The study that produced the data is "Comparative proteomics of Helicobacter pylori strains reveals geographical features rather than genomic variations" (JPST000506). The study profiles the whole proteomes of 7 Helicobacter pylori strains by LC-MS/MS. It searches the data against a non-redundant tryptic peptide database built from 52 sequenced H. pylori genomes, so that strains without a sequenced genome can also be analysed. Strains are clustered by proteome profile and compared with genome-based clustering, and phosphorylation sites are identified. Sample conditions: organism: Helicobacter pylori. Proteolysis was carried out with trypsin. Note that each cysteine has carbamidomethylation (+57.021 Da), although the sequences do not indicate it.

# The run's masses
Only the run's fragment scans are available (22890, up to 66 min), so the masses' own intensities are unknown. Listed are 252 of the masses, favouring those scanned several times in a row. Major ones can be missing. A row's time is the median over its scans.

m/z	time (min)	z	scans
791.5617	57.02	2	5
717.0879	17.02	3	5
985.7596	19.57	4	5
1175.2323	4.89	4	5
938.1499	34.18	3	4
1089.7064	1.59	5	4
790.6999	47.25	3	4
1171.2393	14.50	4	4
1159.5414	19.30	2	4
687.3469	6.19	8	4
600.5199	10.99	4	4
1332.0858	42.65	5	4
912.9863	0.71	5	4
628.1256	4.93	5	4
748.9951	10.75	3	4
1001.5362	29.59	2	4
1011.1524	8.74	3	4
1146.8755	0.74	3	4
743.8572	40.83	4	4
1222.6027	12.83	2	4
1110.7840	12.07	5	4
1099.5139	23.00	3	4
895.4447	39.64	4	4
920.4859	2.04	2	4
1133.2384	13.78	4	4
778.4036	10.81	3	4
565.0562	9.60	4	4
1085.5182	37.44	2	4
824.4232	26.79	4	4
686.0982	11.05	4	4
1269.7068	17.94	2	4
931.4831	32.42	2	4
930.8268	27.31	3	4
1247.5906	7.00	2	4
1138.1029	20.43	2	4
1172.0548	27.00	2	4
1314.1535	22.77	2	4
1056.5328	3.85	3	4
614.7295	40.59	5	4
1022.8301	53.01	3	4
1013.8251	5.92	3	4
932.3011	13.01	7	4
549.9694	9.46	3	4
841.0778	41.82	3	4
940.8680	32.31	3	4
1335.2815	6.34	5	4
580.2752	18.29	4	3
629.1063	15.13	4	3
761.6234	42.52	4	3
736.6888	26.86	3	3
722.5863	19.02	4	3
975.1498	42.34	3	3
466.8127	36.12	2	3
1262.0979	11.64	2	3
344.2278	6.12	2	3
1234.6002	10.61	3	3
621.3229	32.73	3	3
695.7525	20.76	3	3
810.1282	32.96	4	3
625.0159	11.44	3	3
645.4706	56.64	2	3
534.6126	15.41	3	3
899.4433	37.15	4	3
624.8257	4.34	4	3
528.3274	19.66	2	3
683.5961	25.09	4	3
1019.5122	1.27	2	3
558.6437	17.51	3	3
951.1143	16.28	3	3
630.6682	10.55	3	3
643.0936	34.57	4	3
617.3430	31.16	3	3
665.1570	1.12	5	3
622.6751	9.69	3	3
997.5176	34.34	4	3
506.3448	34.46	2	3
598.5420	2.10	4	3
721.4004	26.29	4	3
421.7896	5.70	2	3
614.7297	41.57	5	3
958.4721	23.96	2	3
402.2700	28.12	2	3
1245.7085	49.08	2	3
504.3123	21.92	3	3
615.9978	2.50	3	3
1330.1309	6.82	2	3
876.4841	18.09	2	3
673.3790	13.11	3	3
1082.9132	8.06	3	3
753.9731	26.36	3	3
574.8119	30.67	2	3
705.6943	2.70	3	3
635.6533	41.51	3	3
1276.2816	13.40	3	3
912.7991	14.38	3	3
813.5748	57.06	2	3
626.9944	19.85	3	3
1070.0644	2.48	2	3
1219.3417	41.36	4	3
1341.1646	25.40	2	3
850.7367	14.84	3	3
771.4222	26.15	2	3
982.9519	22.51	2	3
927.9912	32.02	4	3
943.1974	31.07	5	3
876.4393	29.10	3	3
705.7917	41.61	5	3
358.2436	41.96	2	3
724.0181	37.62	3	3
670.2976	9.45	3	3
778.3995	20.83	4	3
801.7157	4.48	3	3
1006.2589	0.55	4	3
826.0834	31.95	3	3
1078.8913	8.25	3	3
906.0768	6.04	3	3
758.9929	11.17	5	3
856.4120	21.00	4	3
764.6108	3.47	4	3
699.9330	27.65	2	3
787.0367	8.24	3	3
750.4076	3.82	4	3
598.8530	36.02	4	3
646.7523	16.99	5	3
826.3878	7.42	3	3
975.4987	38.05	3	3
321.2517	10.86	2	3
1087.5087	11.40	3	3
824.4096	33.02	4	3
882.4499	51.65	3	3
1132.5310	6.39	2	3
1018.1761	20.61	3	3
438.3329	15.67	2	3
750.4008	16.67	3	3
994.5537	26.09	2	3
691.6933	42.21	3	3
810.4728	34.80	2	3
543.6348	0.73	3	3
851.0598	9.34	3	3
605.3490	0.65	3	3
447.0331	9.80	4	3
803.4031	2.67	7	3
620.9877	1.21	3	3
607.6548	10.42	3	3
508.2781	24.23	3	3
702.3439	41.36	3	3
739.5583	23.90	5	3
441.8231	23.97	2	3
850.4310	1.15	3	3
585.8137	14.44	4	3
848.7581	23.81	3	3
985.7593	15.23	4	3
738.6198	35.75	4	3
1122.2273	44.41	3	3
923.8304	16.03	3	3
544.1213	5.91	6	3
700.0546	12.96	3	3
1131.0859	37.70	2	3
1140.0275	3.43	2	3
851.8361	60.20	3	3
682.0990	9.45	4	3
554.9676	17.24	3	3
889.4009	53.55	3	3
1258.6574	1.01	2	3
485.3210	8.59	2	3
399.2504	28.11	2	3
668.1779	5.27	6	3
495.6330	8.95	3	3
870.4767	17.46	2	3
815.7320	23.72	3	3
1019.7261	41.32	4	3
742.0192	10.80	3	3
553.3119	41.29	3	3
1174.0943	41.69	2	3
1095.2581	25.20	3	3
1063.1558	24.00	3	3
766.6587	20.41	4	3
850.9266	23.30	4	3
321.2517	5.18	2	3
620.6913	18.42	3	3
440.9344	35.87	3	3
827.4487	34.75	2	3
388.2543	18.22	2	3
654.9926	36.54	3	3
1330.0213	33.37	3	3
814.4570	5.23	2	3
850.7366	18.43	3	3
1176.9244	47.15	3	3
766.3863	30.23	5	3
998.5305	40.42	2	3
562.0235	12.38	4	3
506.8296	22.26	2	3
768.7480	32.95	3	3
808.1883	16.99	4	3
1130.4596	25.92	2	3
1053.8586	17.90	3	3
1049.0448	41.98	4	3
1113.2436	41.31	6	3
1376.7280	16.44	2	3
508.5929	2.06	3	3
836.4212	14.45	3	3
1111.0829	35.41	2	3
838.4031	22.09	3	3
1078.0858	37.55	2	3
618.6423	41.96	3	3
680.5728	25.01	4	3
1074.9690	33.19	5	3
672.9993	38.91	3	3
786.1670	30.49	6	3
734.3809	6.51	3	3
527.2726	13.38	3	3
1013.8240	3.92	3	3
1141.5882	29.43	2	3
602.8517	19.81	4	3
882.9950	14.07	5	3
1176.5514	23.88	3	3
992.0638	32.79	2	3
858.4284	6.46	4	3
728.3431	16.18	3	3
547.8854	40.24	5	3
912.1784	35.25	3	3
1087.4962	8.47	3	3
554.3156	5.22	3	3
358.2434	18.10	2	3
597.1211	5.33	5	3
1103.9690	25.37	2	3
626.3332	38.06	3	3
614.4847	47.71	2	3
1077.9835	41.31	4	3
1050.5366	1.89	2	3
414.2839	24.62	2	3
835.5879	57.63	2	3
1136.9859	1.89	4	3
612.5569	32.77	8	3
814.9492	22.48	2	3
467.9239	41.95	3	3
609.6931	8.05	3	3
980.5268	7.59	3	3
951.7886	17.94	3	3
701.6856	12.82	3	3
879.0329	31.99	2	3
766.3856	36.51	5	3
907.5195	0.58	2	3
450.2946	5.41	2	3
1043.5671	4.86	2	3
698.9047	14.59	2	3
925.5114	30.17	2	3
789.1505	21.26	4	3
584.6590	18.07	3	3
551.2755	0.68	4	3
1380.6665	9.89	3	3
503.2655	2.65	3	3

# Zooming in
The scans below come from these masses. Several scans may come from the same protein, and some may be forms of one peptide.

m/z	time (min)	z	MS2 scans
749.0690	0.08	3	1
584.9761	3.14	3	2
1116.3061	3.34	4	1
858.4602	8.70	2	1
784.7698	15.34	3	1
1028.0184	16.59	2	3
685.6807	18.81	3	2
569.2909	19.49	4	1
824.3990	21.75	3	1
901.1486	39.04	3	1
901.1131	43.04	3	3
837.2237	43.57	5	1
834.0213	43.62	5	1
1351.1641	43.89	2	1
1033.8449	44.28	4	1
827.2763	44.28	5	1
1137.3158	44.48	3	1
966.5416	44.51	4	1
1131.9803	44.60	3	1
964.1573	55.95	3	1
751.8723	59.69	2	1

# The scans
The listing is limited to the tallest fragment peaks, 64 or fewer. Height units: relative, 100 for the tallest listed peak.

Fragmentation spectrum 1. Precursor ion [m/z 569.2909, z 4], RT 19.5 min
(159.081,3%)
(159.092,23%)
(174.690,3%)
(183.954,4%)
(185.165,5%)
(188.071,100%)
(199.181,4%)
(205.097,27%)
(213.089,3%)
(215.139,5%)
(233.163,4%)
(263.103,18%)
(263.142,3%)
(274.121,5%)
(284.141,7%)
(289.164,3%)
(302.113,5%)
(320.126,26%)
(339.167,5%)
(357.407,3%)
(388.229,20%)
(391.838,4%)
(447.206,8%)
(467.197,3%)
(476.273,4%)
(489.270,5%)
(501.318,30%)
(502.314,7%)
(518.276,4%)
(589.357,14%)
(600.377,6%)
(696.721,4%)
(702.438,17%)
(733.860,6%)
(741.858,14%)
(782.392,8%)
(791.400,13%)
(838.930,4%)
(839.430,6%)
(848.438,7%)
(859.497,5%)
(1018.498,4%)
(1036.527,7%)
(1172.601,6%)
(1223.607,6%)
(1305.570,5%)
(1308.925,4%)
Fragment matches: 205.097 is y(1) +W, 320.126 is y(2) +D, 467.197 is y(3) +F, 1036.527 is b(9), 741.858 is b(12)^2 +PWY, 791.400 is b(13)^2 +V, 302.113 is y(2)-H2O, 213.089 is b(2)-H2O, 782.392 is b(13)-H2O^2, 838.930 is b(14)-H2O^2, 839.430 is b(14)-NH3^2, 447.206 is internal PWY, 489.270 is internal LIFD, 159.092 is Imm-W
Potential peptides:
1) ETKPKPSHMPWYVLIFDW (confidence 90%)

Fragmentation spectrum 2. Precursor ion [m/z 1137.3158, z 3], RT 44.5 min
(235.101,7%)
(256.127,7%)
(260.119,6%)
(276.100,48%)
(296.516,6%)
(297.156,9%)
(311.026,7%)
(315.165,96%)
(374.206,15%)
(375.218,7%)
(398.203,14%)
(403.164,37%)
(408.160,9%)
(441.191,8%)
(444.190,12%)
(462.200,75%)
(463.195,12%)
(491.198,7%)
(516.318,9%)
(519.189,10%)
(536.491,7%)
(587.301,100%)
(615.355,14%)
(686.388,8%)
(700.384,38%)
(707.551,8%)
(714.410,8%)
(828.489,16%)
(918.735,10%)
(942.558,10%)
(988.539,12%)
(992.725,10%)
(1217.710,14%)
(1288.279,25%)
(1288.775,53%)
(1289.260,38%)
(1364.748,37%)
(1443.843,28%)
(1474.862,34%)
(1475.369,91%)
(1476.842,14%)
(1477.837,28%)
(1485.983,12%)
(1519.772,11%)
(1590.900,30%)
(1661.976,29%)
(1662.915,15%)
Fragment matches: 375.218 is y(3) +VEK, 587.301 is y(5) +PD, 700.384 is y(6) +L, 828.489 is y(7) +K, 1217.710 is y(10) +YLL, 1364.748 is y(11) +M[+15.9949], 1477.837 is y(12) +I, 1590.900 is y(13) +L, 1661.976 is y(14) +A, 1288.279 is y(23)^2, 1474.862 is y(26)^2 +PYL, 315.165 is b(3) +SVQ, 462.200 is b(4) +M[+15.9949], 297.156 is b(3)-H2O, 398.203 is b(4)-CH4SO, 444.190 is b(4)-H2O, 276.100 is internal QM[+15.9949], 374.206 is internal PYL, 408.160 is internal M[+15.9949]PY, 1288.775 is y(23)^2 13C, 1475.369 is y(26)^2 13C
Potential peptides:
1) SVQM[+15.9949]PYLGLAVFSLLLALIM[+15.9949]YLLKLPDVEK (confidence 45%)
2) SVQM[+15.9949]PYLGLAVFSLILALIM[+15.9949]YLLKLPDVEK (confidence 45%)

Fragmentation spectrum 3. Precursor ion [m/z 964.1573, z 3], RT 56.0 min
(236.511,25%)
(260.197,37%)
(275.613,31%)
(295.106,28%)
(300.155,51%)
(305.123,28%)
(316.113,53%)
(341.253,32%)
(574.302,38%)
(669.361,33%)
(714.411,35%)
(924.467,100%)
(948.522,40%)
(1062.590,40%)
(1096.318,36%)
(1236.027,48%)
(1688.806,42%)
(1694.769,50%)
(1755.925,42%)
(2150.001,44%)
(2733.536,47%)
Fragment matches: -
Potential peptides: unidentified

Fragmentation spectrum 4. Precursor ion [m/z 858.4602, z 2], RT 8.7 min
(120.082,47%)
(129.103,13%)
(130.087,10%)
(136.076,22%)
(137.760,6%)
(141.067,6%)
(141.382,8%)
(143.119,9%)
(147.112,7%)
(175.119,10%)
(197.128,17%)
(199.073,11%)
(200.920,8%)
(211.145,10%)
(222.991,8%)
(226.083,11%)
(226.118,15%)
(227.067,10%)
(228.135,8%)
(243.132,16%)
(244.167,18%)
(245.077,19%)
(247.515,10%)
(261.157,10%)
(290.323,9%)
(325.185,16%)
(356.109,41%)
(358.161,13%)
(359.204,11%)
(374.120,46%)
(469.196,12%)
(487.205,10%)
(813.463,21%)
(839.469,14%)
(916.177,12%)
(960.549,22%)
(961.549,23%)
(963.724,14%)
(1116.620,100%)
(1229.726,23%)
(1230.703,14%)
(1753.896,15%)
Fragment matches: 147.112 is y(1) +K, 244.167 is y(2) +P, 813.463 is y(7), 960.549 is y(8) +F, 1116.620 is y(10) +GV, 1229.726 is y(11) +L, 245.077 is b(2) +ED, 374.120 is b(3) +E, 487.205 is b(4) +L, 129.103 is y(1)-H2O, 130.087 is y(1)-NH3, 227.067 is b(2)-H2O, 356.109 is b(3)-H2O, 469.196 is b(4)-H2O, 211.145 is internal LP, 243.132 is internal EL, 358.161 is internal DEL, 120.082 is Imm-F, 961.549 is y(8) 13C
Potential peptides:
1) EDELLGVFVLEDLPK (confidence 99%)

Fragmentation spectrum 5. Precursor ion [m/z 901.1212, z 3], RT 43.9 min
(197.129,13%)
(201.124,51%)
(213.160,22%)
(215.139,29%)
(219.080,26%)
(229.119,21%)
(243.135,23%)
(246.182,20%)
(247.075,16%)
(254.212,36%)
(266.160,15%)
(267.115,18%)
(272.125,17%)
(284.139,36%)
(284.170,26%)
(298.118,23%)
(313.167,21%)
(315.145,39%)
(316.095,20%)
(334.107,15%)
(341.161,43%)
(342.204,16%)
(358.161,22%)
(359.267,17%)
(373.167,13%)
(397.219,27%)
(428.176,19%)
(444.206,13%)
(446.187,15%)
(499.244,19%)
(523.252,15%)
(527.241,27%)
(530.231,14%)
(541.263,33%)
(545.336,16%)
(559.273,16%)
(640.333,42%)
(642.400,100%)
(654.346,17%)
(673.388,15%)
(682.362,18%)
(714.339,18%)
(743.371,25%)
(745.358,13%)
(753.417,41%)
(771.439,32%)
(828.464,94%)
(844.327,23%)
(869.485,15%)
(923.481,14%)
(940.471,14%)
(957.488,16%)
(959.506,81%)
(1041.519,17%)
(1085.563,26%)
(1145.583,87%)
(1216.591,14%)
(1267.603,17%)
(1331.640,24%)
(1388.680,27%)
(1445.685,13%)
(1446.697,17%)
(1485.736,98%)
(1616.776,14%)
Fragment matches: 246.182 is y(2) +VK, 359.267 is y(3) +I, 545.336 is y(4) +W, 642.400 is y(5) +P, 828.464 is y(7) +GE, 959.506 is y(8) +M, 1145.583 is y(9) +W, 1331.640 is y(10) +W, 1388.680 is y(11) +G, 1485.736 is y(12) +P, 743.371 is y(12)^2, 1616.776 is y(13) +M, 213.160 is b(2) +IV, 771.439 is b(8), 957.488 is b(9) +W, 1085.563 is b(10) +Q, 1216.591 is b(11) +M, 640.333 is b(7)-H2O, 753.417 is b(8)-H2O, 197.129 is internal TI-H2O, 215.139 is internal TI, 284.139 is internal PW, 315.145 is internal WQ, 341.161 is internal PGW, 373.167 is internal WW, 446.187 is internal WQM, 527.241 is internal PGWW, 559.273 is internal IWQM
Potential peptides:
1) IVSADATIWQMPGWWMGEPWIVK (confidence 90%)

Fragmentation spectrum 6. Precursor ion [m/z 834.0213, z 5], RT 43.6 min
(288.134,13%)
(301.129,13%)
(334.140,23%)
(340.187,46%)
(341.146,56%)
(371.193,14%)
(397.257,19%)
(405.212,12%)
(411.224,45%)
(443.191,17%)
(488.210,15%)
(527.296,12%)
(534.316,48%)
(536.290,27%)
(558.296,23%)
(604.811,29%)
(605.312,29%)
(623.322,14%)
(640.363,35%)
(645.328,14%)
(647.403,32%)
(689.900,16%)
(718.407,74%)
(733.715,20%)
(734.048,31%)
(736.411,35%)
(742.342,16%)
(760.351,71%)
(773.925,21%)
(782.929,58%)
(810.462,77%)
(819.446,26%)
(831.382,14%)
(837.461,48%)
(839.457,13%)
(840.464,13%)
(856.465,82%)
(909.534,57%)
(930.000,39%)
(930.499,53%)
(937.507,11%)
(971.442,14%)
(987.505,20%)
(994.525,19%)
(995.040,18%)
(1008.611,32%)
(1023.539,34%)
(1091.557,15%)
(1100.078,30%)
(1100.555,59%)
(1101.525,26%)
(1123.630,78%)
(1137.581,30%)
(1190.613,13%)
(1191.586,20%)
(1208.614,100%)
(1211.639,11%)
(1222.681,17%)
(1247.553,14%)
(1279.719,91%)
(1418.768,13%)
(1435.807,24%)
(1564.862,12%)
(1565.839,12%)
Fragment matches: 397.257 is y(3) +LHK, 534.316 is y(4) +H, 647.403 is y(5) +L, 810.462 is y(6) +Y, 909.534 is y(7) +V, 1008.611 is y(8) +V, 1123.630 is y(9) +D, 1222.681 is y(10) +V, 1279.719 is y(11) +G, 640.363 is y(11)^2, 689.900 is y(12)^2 +V, 1435.807 is y(13) +G, 718.407 is y(13)^2, 1564.862 is y(14) +E, 782.929 is y(14)^2, 856.465 is y(15)^2 +F, 930.000 is y(16)^2 +F, 994.525 is y(17)^2 +E, 1100.078 is y(19)^2 +PN, 733.715 is y(19)^3, 536.290 is b(4), 623.322 is b(5) +S, 736.411 is b(6) +L, 837.461 is b(7) +T, 1023.539 is b(8) +W, 1137.581 is b(9) +N, 1208.614 is b(10) +A, 604.811 is b(10)^2, 1418.768 is b(12) +PI, 773.925 is y(14)-H2O^2, 1091.557 is y(19)-NH3^2, 605.312 is b(5)-H2O, 819.446 is b(7)-H2O, 1190.613 is b(10)-H2O, 1191.586 is b(10)-NH3, 288.134 is internal TW, 301.129 is internal WN, 334.140 is internal FEG, 340.187 is internal PIE, 341.146 is internal PNE, 371.193 is internal VGVD, 411.224 is internal APIE, 527.296 is internal YLHL, 558.296 is internal PIEAF, 645.328 is internal PIEAFS, 734.048 is y(19)^3 13C, 930.499 is y(16)^2 13C
Potential peptides:
1) KYMLSLTWNAPIEAFSDPNEFFEGVGVDVVYLHLHK (confidence 70%)
2) KYMLSLTWNAPIEAFNDPSEFFEGVGVDVVYLHLHK (confidence 30%)

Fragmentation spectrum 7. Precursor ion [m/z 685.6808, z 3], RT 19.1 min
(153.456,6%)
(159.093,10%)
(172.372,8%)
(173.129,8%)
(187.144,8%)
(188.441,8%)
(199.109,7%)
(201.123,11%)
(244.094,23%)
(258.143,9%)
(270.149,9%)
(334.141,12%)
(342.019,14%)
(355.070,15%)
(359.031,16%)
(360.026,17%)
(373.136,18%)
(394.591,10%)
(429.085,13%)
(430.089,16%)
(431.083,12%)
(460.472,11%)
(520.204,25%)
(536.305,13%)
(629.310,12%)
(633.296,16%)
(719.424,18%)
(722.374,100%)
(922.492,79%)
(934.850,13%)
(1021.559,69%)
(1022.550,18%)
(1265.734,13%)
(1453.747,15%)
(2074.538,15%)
Fragment matches: 536.305 is y(4), 722.374 is y(6) +GE, 922.492 is y(8) +SL, 1021.559 is y(9) +V, 244.094 is b(2) +DQ, 373.136 is b(3) +E, 520.204 is b(4) +F, 633.296 is b(5) +I, 258.143 is y(2)-H2O, 173.129 is internal IS-CO, 201.123 is internal IS, 334.141 is internal GEF
Potential peptides:
1) DQEFISNSIVSLGEFIEK (confidence 90%)

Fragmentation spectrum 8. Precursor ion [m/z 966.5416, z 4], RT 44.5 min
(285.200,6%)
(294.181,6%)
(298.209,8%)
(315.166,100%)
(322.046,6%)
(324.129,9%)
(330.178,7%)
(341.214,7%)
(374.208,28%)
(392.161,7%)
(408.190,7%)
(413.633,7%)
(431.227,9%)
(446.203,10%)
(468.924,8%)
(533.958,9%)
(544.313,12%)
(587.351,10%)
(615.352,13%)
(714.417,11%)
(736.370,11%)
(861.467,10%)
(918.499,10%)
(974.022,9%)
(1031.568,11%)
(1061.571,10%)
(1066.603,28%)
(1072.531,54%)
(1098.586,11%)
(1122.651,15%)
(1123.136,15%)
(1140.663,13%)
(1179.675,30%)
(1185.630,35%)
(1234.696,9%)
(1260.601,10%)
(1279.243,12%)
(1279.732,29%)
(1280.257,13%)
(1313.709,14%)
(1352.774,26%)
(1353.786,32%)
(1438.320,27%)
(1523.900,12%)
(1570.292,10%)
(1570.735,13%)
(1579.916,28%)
Fragment matches: 1072.531 is y(9), 1185.630 is y(10) +L, 1313.709 is y(11) +K, 974.022 is y(16)^2, 1122.651 is y(19)^2 +LAL, 1279.243 is y(22)^2 +SLL, 1352.774 is y(23)^2 +F, 315.166 is b(3) +SVQ, 446.203 is b(4) +M, 374.208 is internal PYL, 392.161 is internal MPY, 431.227 is internal PYLG, 544.313 is internal PYLGL, 615.352 is internal PYLGLA
Potential peptides:
1) SVQMPYLGLAVFSLLLALIMYLLKLPDVEKEMPK (confidence 45%)
2) SVQMPYLGLAVFSLILALIMYLLKLPDVEKEMPK (confidence 45%)

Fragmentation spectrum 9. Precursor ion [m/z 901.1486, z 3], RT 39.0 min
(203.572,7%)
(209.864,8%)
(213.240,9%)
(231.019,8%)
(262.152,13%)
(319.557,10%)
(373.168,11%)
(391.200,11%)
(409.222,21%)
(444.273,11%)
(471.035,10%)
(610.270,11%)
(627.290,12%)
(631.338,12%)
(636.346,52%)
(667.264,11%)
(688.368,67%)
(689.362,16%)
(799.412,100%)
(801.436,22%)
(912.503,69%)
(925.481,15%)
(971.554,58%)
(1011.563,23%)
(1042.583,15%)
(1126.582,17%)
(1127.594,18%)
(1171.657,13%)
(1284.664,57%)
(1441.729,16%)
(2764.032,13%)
Fragment matches: 631.338 is y(6), 688.368 is y(7) +G, 801.436 is y(8) +L, 971.554 is y(10) +GI, 1042.583 is y(11) +A, 373.168 is y(3)-NH3, 1284.664 is y(13)-NH3
Potential peptides:
1) SIAQNAQNIFQALMQAGILGGLANEK with an M+1 precursor (confidence 40%)
2) AIAQNAQNIFQALM[+15.9949]QAGILGGLANEK with an M+1 precursor (confidence 20%)

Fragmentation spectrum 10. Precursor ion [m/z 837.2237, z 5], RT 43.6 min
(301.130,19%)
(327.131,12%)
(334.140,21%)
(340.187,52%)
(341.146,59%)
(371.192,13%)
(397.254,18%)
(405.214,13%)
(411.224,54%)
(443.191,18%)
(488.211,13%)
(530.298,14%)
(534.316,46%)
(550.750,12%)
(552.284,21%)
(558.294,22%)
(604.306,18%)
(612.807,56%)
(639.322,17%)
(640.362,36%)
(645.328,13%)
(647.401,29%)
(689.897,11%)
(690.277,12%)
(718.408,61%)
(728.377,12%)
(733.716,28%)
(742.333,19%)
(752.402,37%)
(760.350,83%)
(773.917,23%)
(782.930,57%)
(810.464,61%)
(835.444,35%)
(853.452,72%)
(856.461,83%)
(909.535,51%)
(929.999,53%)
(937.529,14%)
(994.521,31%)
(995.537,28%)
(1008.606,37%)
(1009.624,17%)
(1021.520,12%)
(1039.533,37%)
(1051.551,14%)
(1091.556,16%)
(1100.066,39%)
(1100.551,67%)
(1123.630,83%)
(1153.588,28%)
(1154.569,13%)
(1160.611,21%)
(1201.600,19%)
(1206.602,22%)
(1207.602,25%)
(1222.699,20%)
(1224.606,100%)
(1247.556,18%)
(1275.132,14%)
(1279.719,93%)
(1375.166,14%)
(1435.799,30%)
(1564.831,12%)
Fragment matches: 397.254 is y(3) +LHK, 534.316 is y(4) +H, 647.401 is y(5) +L, 810.464 is y(6) +Y, 909.535 is y(7) +V, 1008.606 is y(8) +V, 1123.630 is y(9) +D, 1222.699 is y(10) +V, 1279.719 is y(11) +G, 640.362 is y(11)^2, 689.897 is y(12)^2 +V, 1435.799 is y(13) +G, 718.408 is y(13)^2, 782.930 is y(14)^2 +E, 856.461 is y(15)^2 +F, 929.999 is y(16)^2 +F, 994.521 is y(17)^2 +E, 1051.551 is y(18)^2 +N, 1100.066 is y(19)^2 +P, 733.716 is y(19)^3, 552.284 is b(4), 639.322 is b(5) +S, 752.402 is b(6) +L, 853.452 is b(7) +T, 1039.533 is b(8) +W, 1224.606 is b(10) +NA, 612.807 is b(10)^2, 773.917 is y(14)-H2O^2, 1091.556 is y(19)-NH3^2, 835.444 is b(7)-H2O, 1021.520 is b(8)-H2O, 1160.611 is b(10)-CH4SO, 1206.602 is b(10)-H2O, 301.130 is internal WN, 327.131 is internal DPN, 334.140 is internal FEG, 340.187 is internal PIE, 341.146 is internal PNE, 371.192 is internal VGVD, 411.224 is internal APIE, 558.294 is internal PIEAF, 645.328 is internal PIEAFS, 1207.602 is b(10)-H2O 13C
Potential peptides:
1) KYM[+15.9949]LSLTWNAPIEAFSDPNEFFEGVGVDVVYLHLHK (confidence 95%)

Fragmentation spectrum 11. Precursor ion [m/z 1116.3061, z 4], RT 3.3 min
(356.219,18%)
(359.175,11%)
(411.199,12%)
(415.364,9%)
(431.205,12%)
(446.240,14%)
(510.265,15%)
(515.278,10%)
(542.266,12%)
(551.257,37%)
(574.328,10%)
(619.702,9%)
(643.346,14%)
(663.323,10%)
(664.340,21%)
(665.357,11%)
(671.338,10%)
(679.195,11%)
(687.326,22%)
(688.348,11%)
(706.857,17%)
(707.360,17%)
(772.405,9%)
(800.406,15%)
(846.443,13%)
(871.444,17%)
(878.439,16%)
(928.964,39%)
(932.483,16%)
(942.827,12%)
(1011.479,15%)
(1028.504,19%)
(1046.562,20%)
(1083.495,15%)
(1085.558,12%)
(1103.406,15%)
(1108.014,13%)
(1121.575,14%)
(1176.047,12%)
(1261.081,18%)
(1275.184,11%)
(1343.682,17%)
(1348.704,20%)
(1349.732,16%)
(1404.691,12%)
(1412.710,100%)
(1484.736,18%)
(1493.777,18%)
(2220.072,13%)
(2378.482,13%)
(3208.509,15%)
Fragment matches: 431.205 is y(3) +HM[+15.9949]K, 687.326 is y(6) +GQA, 800.406 is y(7) +L, 871.444 is y(8) +A, 1412.710 is y(13), 706.857 is y(13)^2, 356.219 is b(3) +EIL, 574.328 is b(5) +FA, 1348.704 is y(13)-CH4SO, 1493.777 is y(14)-H2O, 671.338 is b(6)-NH3, 1085.558 is b(10)-NH3, 1261.081 is b(22)-H2O^2, 446.240 is internal LFAN, 542.266 is internal PEAML, 707.360 is y(13)^2 13C
Potential peptides:
1) EILFANLETADNYYSSLQSEHINSPLVPEAMLALGQAHM[+15.9949]K with an M+1 precursor (confidence 30%)
2) EILFANLETADNYYSSLQSEHIN[+0.9840]SPLVPEAMLALGQAHM[+15.9949]K (confidence 15%)
3) EILFAN[+0.9840]LETADNYYSSLQSEHINSPLVPEAMLALGQAHM[+15.9949]K (confidence 5%)

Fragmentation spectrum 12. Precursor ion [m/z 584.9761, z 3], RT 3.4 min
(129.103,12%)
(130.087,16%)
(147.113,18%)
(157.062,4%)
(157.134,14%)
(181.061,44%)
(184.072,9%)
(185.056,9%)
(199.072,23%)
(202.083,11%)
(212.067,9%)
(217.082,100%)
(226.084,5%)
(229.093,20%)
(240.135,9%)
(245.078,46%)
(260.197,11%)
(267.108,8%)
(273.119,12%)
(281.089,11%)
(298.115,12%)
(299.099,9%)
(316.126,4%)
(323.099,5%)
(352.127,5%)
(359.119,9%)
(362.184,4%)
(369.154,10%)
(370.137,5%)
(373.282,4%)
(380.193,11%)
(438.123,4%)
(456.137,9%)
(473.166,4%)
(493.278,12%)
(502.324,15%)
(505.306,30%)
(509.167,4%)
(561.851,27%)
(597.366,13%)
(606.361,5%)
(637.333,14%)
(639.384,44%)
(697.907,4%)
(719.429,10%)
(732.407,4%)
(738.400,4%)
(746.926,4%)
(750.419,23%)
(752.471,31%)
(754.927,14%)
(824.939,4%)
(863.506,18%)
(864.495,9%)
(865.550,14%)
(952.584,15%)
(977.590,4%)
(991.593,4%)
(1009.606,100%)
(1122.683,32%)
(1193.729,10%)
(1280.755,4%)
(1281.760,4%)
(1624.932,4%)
Fragment matches: -
Potential peptides: not identified

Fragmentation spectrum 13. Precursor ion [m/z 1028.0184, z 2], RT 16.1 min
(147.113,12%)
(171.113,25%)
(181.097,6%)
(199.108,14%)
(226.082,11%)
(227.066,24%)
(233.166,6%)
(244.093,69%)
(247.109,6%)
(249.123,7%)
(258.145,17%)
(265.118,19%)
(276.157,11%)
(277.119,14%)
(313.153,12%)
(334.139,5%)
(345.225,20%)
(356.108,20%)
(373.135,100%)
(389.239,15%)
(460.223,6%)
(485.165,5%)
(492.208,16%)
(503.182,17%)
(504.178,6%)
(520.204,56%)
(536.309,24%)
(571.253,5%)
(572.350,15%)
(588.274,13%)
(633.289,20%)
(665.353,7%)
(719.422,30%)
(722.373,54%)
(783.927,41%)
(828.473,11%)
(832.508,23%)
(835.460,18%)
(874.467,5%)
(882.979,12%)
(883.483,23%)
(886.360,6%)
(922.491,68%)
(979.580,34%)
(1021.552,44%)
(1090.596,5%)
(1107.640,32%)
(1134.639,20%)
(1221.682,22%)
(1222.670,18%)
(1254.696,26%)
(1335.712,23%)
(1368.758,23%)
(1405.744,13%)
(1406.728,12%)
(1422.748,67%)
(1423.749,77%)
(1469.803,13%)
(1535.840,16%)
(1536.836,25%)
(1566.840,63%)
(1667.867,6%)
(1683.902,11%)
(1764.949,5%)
Same neutral mass as scan 7, in a different charge state, but 3 min earlier. Recurring here: that scan's b(2), b(3), b(4), b(5), y(4), y(6), y(8) and y(9).
Fragment matches: 147.113 is y(1) +K, 276.157 is y(2) +E, 389.239 is y(3) +I, 536.309 is y(4) +F, 665.353 is y(5) +E, 722.373 is y(6) +G, 835.460 is y(7) +L, 922.491 is y(8) +S, 1021.552 is y(9) +V, 1134.639 is y(10) +I, 1221.682 is y(11) +S, 1335.712 is y(12) +N, 1422.748 is y(13) +S, 1535.840 is y(14) +I, 244.093 is b(2) +DQ, 373.135 is b(3) +E, 520.204 is b(4) +F, 633.289 is b(5) +I, 258.145 is y(2)-H2O, 226.082 is b(2)-H2O, 227.066 is b(2)-NH3, 356.108 is b(3)-NH3, 503.182 is b(4)-NH3, 492.208 is a(4), 171.113 is internal LG, 249.123 is internal EF-CO, 277.119 is internal EF, 334.139 is internal GEF, 1423.749 is y(13) 13C, 1536.836 is y(14) 13C
Potential peptides:
1) DQEFISNSIVSLGEFIEK (confidence 99%)

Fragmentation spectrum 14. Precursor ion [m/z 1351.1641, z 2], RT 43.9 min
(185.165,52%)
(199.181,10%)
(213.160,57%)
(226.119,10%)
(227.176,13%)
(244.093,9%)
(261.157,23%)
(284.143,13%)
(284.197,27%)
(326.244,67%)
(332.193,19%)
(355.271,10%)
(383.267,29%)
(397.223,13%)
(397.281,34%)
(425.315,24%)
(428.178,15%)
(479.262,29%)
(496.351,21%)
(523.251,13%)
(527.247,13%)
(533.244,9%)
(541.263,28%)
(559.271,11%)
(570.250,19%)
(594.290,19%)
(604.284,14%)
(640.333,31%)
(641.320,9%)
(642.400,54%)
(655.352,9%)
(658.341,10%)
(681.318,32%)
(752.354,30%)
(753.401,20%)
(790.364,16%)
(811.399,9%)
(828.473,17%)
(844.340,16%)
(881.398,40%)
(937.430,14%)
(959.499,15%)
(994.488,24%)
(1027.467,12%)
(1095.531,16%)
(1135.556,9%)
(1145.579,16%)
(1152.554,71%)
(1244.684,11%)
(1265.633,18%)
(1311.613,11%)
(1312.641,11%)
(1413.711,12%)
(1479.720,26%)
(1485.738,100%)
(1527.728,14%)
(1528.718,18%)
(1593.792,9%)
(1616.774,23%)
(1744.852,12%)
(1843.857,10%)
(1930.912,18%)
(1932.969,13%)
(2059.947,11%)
The same neutral mass as scan 5, in a different charge state and at about the same time. The peaks in common include scan 5's b(2), y(5), y(7), y(8), y(9), y(12) and y(13).
Fragment matches: 642.400 is y(5), 828.473 is y(7) +GE, 959.499 is y(8) +M, 1145.579 is y(9) +W, 1485.738 is y(12) +PGW, 1616.774 is y(13) +M, 1744.852 is y(14) +Q, 213.160 is b(2) +IV, 658.341 is b(7), 1930.912 is b(17), 2059.947 is b(18) +E, 640.333 is b(7)-H2O, 753.401 is b(8)-H2O, 185.165 is a(2), 397.223 is internal PWI, 559.271 is internal IWQM
Potential peptides:
1) IVSADATIWQMPGWWMGEPWIVK (confidence 90%)

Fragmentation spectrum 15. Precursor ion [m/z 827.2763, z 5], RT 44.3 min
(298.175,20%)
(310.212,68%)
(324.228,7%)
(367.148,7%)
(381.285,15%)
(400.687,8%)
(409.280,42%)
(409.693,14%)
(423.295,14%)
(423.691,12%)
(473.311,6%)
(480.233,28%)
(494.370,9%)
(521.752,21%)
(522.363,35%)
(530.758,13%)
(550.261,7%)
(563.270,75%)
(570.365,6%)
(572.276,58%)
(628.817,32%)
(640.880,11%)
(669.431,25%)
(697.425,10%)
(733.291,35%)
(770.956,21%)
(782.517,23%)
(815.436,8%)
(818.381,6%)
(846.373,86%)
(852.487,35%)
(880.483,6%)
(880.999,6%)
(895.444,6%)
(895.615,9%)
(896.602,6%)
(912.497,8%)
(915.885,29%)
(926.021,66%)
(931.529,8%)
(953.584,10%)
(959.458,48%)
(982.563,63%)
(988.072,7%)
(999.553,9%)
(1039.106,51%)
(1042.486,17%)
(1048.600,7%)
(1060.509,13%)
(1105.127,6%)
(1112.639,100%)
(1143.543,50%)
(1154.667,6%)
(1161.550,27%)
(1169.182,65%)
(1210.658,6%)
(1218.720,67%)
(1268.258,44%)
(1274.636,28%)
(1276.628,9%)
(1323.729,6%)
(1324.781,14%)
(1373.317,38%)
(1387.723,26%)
Fragment matches: 912.497 is y(7), 640.880 is y(10)^2 +IVR, 697.425 is y(11)^2 +L, 770.956 is y(12)^2 +F, 852.487 is y(13)^2 +Y, 926.021 is y(14)^2 +F, 982.563 is y(15)^2 +I, 1039.106 is y(16)^2 +L, 1112.639 is y(17)^2 +F, 1169.182 is y(18)^2 +L, 1218.720 is y(19)^2 +V, 1268.258 is y(20)^2 +V, 1324.781 is y(21)^2 +L, 1373.317 is y(22)^2 +P, 915.885 is y(22)^3, 953.584 is y(23)^3 +L, 1210.658 is b(11)-CH4SO, 310.212 is internal PLV, 324.228 is internal LLP, 409.280 is internal PLVV, 423.295 is internal LPLV, 473.311 is internal VLFL, 522.363 is internal PLVVL, 669.431 is internal PLVVLF
Potential peptides:
1) [+42.0106]-M[+15.9949]GQTKEIITTLLPLVVLFLIFYFLIVRPQRQQQK (confidence 75%)
2) M[+15.9949]GQTK[+42.0106]EIITTLLPLVVLFLIFYFLIVRPQRQQQK (confidence 15%)

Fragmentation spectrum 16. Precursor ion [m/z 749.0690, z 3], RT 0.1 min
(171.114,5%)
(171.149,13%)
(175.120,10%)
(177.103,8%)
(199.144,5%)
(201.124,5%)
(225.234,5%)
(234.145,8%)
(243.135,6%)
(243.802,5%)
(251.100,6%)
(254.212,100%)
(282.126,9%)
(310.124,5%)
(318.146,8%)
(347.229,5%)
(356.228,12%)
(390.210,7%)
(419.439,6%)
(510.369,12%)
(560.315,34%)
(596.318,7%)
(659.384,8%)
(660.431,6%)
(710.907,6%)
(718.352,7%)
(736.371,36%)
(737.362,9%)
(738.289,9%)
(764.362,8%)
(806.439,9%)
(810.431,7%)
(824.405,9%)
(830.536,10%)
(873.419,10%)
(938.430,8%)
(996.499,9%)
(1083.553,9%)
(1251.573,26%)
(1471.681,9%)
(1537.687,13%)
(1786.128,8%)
Fragment matches: -
Potential peptides: not identified

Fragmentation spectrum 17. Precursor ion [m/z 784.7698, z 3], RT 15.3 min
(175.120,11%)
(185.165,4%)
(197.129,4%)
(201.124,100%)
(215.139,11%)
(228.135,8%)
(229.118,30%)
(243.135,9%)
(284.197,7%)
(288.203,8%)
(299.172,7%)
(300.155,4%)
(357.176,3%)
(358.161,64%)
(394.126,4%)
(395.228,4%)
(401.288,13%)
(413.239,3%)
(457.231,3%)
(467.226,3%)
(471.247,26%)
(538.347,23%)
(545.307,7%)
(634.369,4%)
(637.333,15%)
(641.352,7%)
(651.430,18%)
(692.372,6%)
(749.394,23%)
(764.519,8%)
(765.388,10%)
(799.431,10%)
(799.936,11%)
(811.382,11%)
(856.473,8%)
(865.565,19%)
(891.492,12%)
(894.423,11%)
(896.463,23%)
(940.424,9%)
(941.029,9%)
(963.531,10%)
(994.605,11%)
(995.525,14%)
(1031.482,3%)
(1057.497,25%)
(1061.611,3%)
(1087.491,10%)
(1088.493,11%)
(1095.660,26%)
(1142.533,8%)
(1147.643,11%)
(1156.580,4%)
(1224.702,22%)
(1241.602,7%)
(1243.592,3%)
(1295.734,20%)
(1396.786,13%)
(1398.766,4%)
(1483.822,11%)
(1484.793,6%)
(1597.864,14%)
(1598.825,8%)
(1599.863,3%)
Fragment matches: -
Potential peptides: none found
Seems to contain ions of: DIEIVAINSTAETETLLHLIR [z=3] - 175.120 is y(1), 229.118 is b(2), 288.203 is y(2), 358.161 is b(3), 401.288 is y(3), 471.247 is b(4), 538.347 is y(4), 641.352 is b(6), 651.430 is y(5), 764.519 is y(6), 865.565 is y(7), 994.605 is y(8), 1224.702 is y(10), 1295.734 is y(11), 1396.786 is y(12), 1597.864 is y(14)

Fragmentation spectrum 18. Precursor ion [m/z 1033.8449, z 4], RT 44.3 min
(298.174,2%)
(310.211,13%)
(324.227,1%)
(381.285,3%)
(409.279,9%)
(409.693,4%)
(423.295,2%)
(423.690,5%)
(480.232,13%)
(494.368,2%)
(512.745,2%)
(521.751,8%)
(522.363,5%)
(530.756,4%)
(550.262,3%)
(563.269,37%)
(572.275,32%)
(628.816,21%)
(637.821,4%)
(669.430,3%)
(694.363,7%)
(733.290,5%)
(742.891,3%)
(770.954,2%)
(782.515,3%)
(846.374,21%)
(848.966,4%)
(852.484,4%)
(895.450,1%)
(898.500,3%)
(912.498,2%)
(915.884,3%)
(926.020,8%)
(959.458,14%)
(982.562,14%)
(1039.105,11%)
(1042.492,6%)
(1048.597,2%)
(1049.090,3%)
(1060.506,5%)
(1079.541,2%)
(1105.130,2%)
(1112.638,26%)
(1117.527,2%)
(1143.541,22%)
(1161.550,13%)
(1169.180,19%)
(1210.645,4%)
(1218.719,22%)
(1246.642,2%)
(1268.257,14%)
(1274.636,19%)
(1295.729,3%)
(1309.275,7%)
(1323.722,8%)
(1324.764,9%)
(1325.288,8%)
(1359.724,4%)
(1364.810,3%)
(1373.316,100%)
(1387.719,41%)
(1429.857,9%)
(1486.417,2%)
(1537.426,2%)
Fragment matches: 912.498 is y(7), 770.954 is y(12)^2, 852.484 is y(13)^2 +Y, 926.020 is y(14)^2 +F, 982.562 is y(15)^2 +I, 1039.105 is y(16)^2 +L, 1112.638 is y(17)^2 +F, 1169.180 is y(18)^2 +L, 1218.719 is y(19)^2 +V, 1268.257 is y(20)^2 +V, 1373.316 is y(22)^2 +PL, 915.884 is y(22)^3, 1429.857 is y(23)^2 +L, 1364.810 is y(22)-NH3^2, 310.211 is internal PLV, 324.227 is internal LLP, 409.279 is internal PLVV, 423.295 is internal LPLV, 522.363 is internal PLVVL, 669.430 is internal PLVVLF
Potential peptides:
1) [+42.0106]-M[+15.9949]GQTKEIITTLLPLVVLFLIFYFLIVRPQRQQQK (confidence 85%)

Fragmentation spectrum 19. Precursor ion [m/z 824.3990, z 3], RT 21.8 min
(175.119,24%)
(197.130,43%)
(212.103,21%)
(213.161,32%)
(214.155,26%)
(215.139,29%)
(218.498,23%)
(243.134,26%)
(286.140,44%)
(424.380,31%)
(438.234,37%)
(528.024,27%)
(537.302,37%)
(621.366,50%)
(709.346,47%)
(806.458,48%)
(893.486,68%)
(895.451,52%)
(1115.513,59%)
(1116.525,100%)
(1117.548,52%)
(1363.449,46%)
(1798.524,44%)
Fragment matches: -
Potential peptides: unidentified

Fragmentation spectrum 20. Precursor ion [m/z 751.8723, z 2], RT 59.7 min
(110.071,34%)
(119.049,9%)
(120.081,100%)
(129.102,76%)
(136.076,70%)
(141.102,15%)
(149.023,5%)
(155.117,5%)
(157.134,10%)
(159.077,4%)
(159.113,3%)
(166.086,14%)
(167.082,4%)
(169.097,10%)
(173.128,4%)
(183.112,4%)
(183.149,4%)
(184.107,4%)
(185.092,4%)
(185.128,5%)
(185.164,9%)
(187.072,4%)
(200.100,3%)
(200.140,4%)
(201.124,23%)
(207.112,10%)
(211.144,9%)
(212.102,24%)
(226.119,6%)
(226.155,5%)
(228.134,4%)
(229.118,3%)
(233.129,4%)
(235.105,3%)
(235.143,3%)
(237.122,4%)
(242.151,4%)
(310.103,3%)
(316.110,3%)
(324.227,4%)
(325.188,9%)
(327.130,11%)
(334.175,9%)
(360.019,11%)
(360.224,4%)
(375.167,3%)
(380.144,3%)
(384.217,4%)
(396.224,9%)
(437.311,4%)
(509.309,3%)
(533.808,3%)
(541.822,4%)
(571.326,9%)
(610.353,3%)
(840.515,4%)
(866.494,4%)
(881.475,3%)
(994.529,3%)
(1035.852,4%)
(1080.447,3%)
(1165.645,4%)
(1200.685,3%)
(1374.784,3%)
Fragment matches: -
Potential peptides: no reliable match

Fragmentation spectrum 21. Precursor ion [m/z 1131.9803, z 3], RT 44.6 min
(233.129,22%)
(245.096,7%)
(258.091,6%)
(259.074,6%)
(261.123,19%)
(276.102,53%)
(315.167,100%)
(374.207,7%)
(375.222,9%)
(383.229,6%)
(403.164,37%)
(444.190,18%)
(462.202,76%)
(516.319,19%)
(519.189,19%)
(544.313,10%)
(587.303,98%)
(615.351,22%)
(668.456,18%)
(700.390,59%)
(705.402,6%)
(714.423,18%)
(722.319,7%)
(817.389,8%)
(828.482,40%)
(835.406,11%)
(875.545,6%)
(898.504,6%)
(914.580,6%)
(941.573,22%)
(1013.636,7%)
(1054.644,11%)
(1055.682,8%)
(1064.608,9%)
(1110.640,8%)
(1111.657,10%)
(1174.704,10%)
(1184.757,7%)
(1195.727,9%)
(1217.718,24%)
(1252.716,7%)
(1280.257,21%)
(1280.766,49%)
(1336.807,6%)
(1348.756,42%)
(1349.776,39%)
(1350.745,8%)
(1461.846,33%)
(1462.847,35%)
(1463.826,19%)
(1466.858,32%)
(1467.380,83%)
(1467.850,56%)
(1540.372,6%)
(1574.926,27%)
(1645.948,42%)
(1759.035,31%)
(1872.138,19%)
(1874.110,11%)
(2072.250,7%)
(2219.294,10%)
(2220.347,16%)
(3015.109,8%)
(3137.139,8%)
Fragment matches: 375.222 is y(3) +VEK, 587.303 is y(5) +PD, 700.390 is y(6) +L, 828.482 is y(7) +K, 941.573 is y(8) +L, 1054.644 is y(9) +L, 1217.718 is y(10) +Y, 1348.756 is y(11) +M, 1461.846 is y(12) +I, 1574.926 is y(13) +L, 1645.948 is y(14) +A, 1759.035 is y(15) +L, 1872.138 is y(16) +L, 2072.250 is y(18) +SL, 2219.294 is y(19) +F, 1280.257 is y(23)^2, 1336.807 is y(24)^2 +L, 1466.858 is y(26)^2 +PY, 1540.372 is y(27)^2 +M[+15.9949], 315.167 is b(3) +SVQ, 462.202 is b(4) +M[+15.9949], 722.319 is b(6) +PY, 835.406 is b(7) +L, 444.190 is b(4)-H2O, 817.389 is b(7)-H2O, 1110.640 is precursor-CH4SO^3, 233.129 is internal PY-CO, 245.096 is internal M[+15.9949]P, 261.123 is internal PY, 276.102 is internal QM[+15.9949], 374.207 is internal PYL, 544.313 is internal PYLGL, 615.351 is internal PYLGLA, 1280.766 is y(23)^2 13C, 1462.847 is y(12) 13C
Potential peptides:
1) SVQM[+15.9949]PYLGLAVFSLLLALIMYLLKLPDVEK (confidence 50%)
2) SVQM[+15.9949]PYLGLAVFSLILALIMYLLKLPDVEK (confidence 50%)

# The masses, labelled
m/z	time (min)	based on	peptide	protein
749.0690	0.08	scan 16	not assigned	-
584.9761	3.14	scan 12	not assigned	-
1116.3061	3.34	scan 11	EILFANLETADNYYSSLQSEHINSPLVPEAMLALGQAHM[+15.9949]K with an M+1 precursor (only a guess)	bamD, if the peptide is right
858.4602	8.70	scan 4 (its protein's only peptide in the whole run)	EDELLGVFVLEDLPK	copA (rests on one peptide)
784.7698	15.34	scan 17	not assigned	-
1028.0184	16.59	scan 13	DQEFISNSIVSLGEFIEK	bamD
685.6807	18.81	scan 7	DQEFISNSIVSLGEFIEK	bamD
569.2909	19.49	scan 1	ETKPKPSHMPWYVLIFDW	bamD
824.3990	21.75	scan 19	not assigned	-
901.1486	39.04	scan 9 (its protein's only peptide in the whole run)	SIAQNAQNIFQALMQAGILGGLANEK with an M+1 precursor (only a guess)	hopI, if the peptide is right (rests on one peptide)
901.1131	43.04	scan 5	IVSADATIWQMPGWWMGEPWIVK	NAD(P)H-dependent oxidoreductase (A0A5M8VN75)
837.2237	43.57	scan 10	KYM[+15.9949]LSLTWNAPIEAFSDPNEFFEGVGVDVVYLHLHK	a variant or close relative of NAD(P)H-dependent oxidoreductase (A0A5M8VN75)
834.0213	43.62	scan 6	KYMLSLTWNAPIEAFSDPNEFFEGVGVDVVYLHLHK (uncertain)	a variant or close relative of NAD(P)H-dependent oxidoreductase (A0A5M8VN75), if the peptide is right
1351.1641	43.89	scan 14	IVSADATIWQMPGWWMGEPWIVK	NAD(P)H-dependent oxidoreductase (A0A5M8VN75)
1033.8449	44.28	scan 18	[+42.0106]-M[+15.9949]GQTKEIITTLLPLVVLFLIFYFLIVRPQRQQQK	Sec translocon accessory complex subunit YajC (A0A2A6TW24)
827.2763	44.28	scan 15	[+42.0106]-M[+15.9949]GQTKEIITTLLPLVVLFLIFYFLIVRPQRQQQK (site uncertain)	Sec translocon accessory complex subunit YajC (A0A2A6TW24)
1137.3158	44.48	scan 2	SVQM[+15.9949]PYLGLAVFSLLLALIM[+15.9949]YLLKLPDVEK (I or L uncertain)	gluP
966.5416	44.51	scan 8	SVQMPYLGLAVFSLLLALIMYLLKLPDVEKEMPK (I or L uncertain)	gluP
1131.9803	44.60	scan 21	SVQM[+15.9949]PYLGLAVFSLLLALIMYLLKLPDVEK (I or L uncertain)	gluP
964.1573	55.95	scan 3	not assigned	-
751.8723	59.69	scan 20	not assigned	-

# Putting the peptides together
- Scans 1, 7 and 13: 2 peptides of Outer membrane protein assembly factor BamD (bamD, O25930). These scans cover residues 131-148 and 203-220 of its 220 residues. Scan 11 may belong here too.
- Scans 2, 8 and 21: 2 peptides of Putative glucose/galactose transporter (gluP, O25788). These scans cover residues 179-212 of its 407 residues.
- Scans 5, 10 and 14: 2 peptides of NAD(P)H-dependent oxidoreductase (F7218_07480, A0A5M8VN75) or of its close relatives. Scan 6 may belong here too.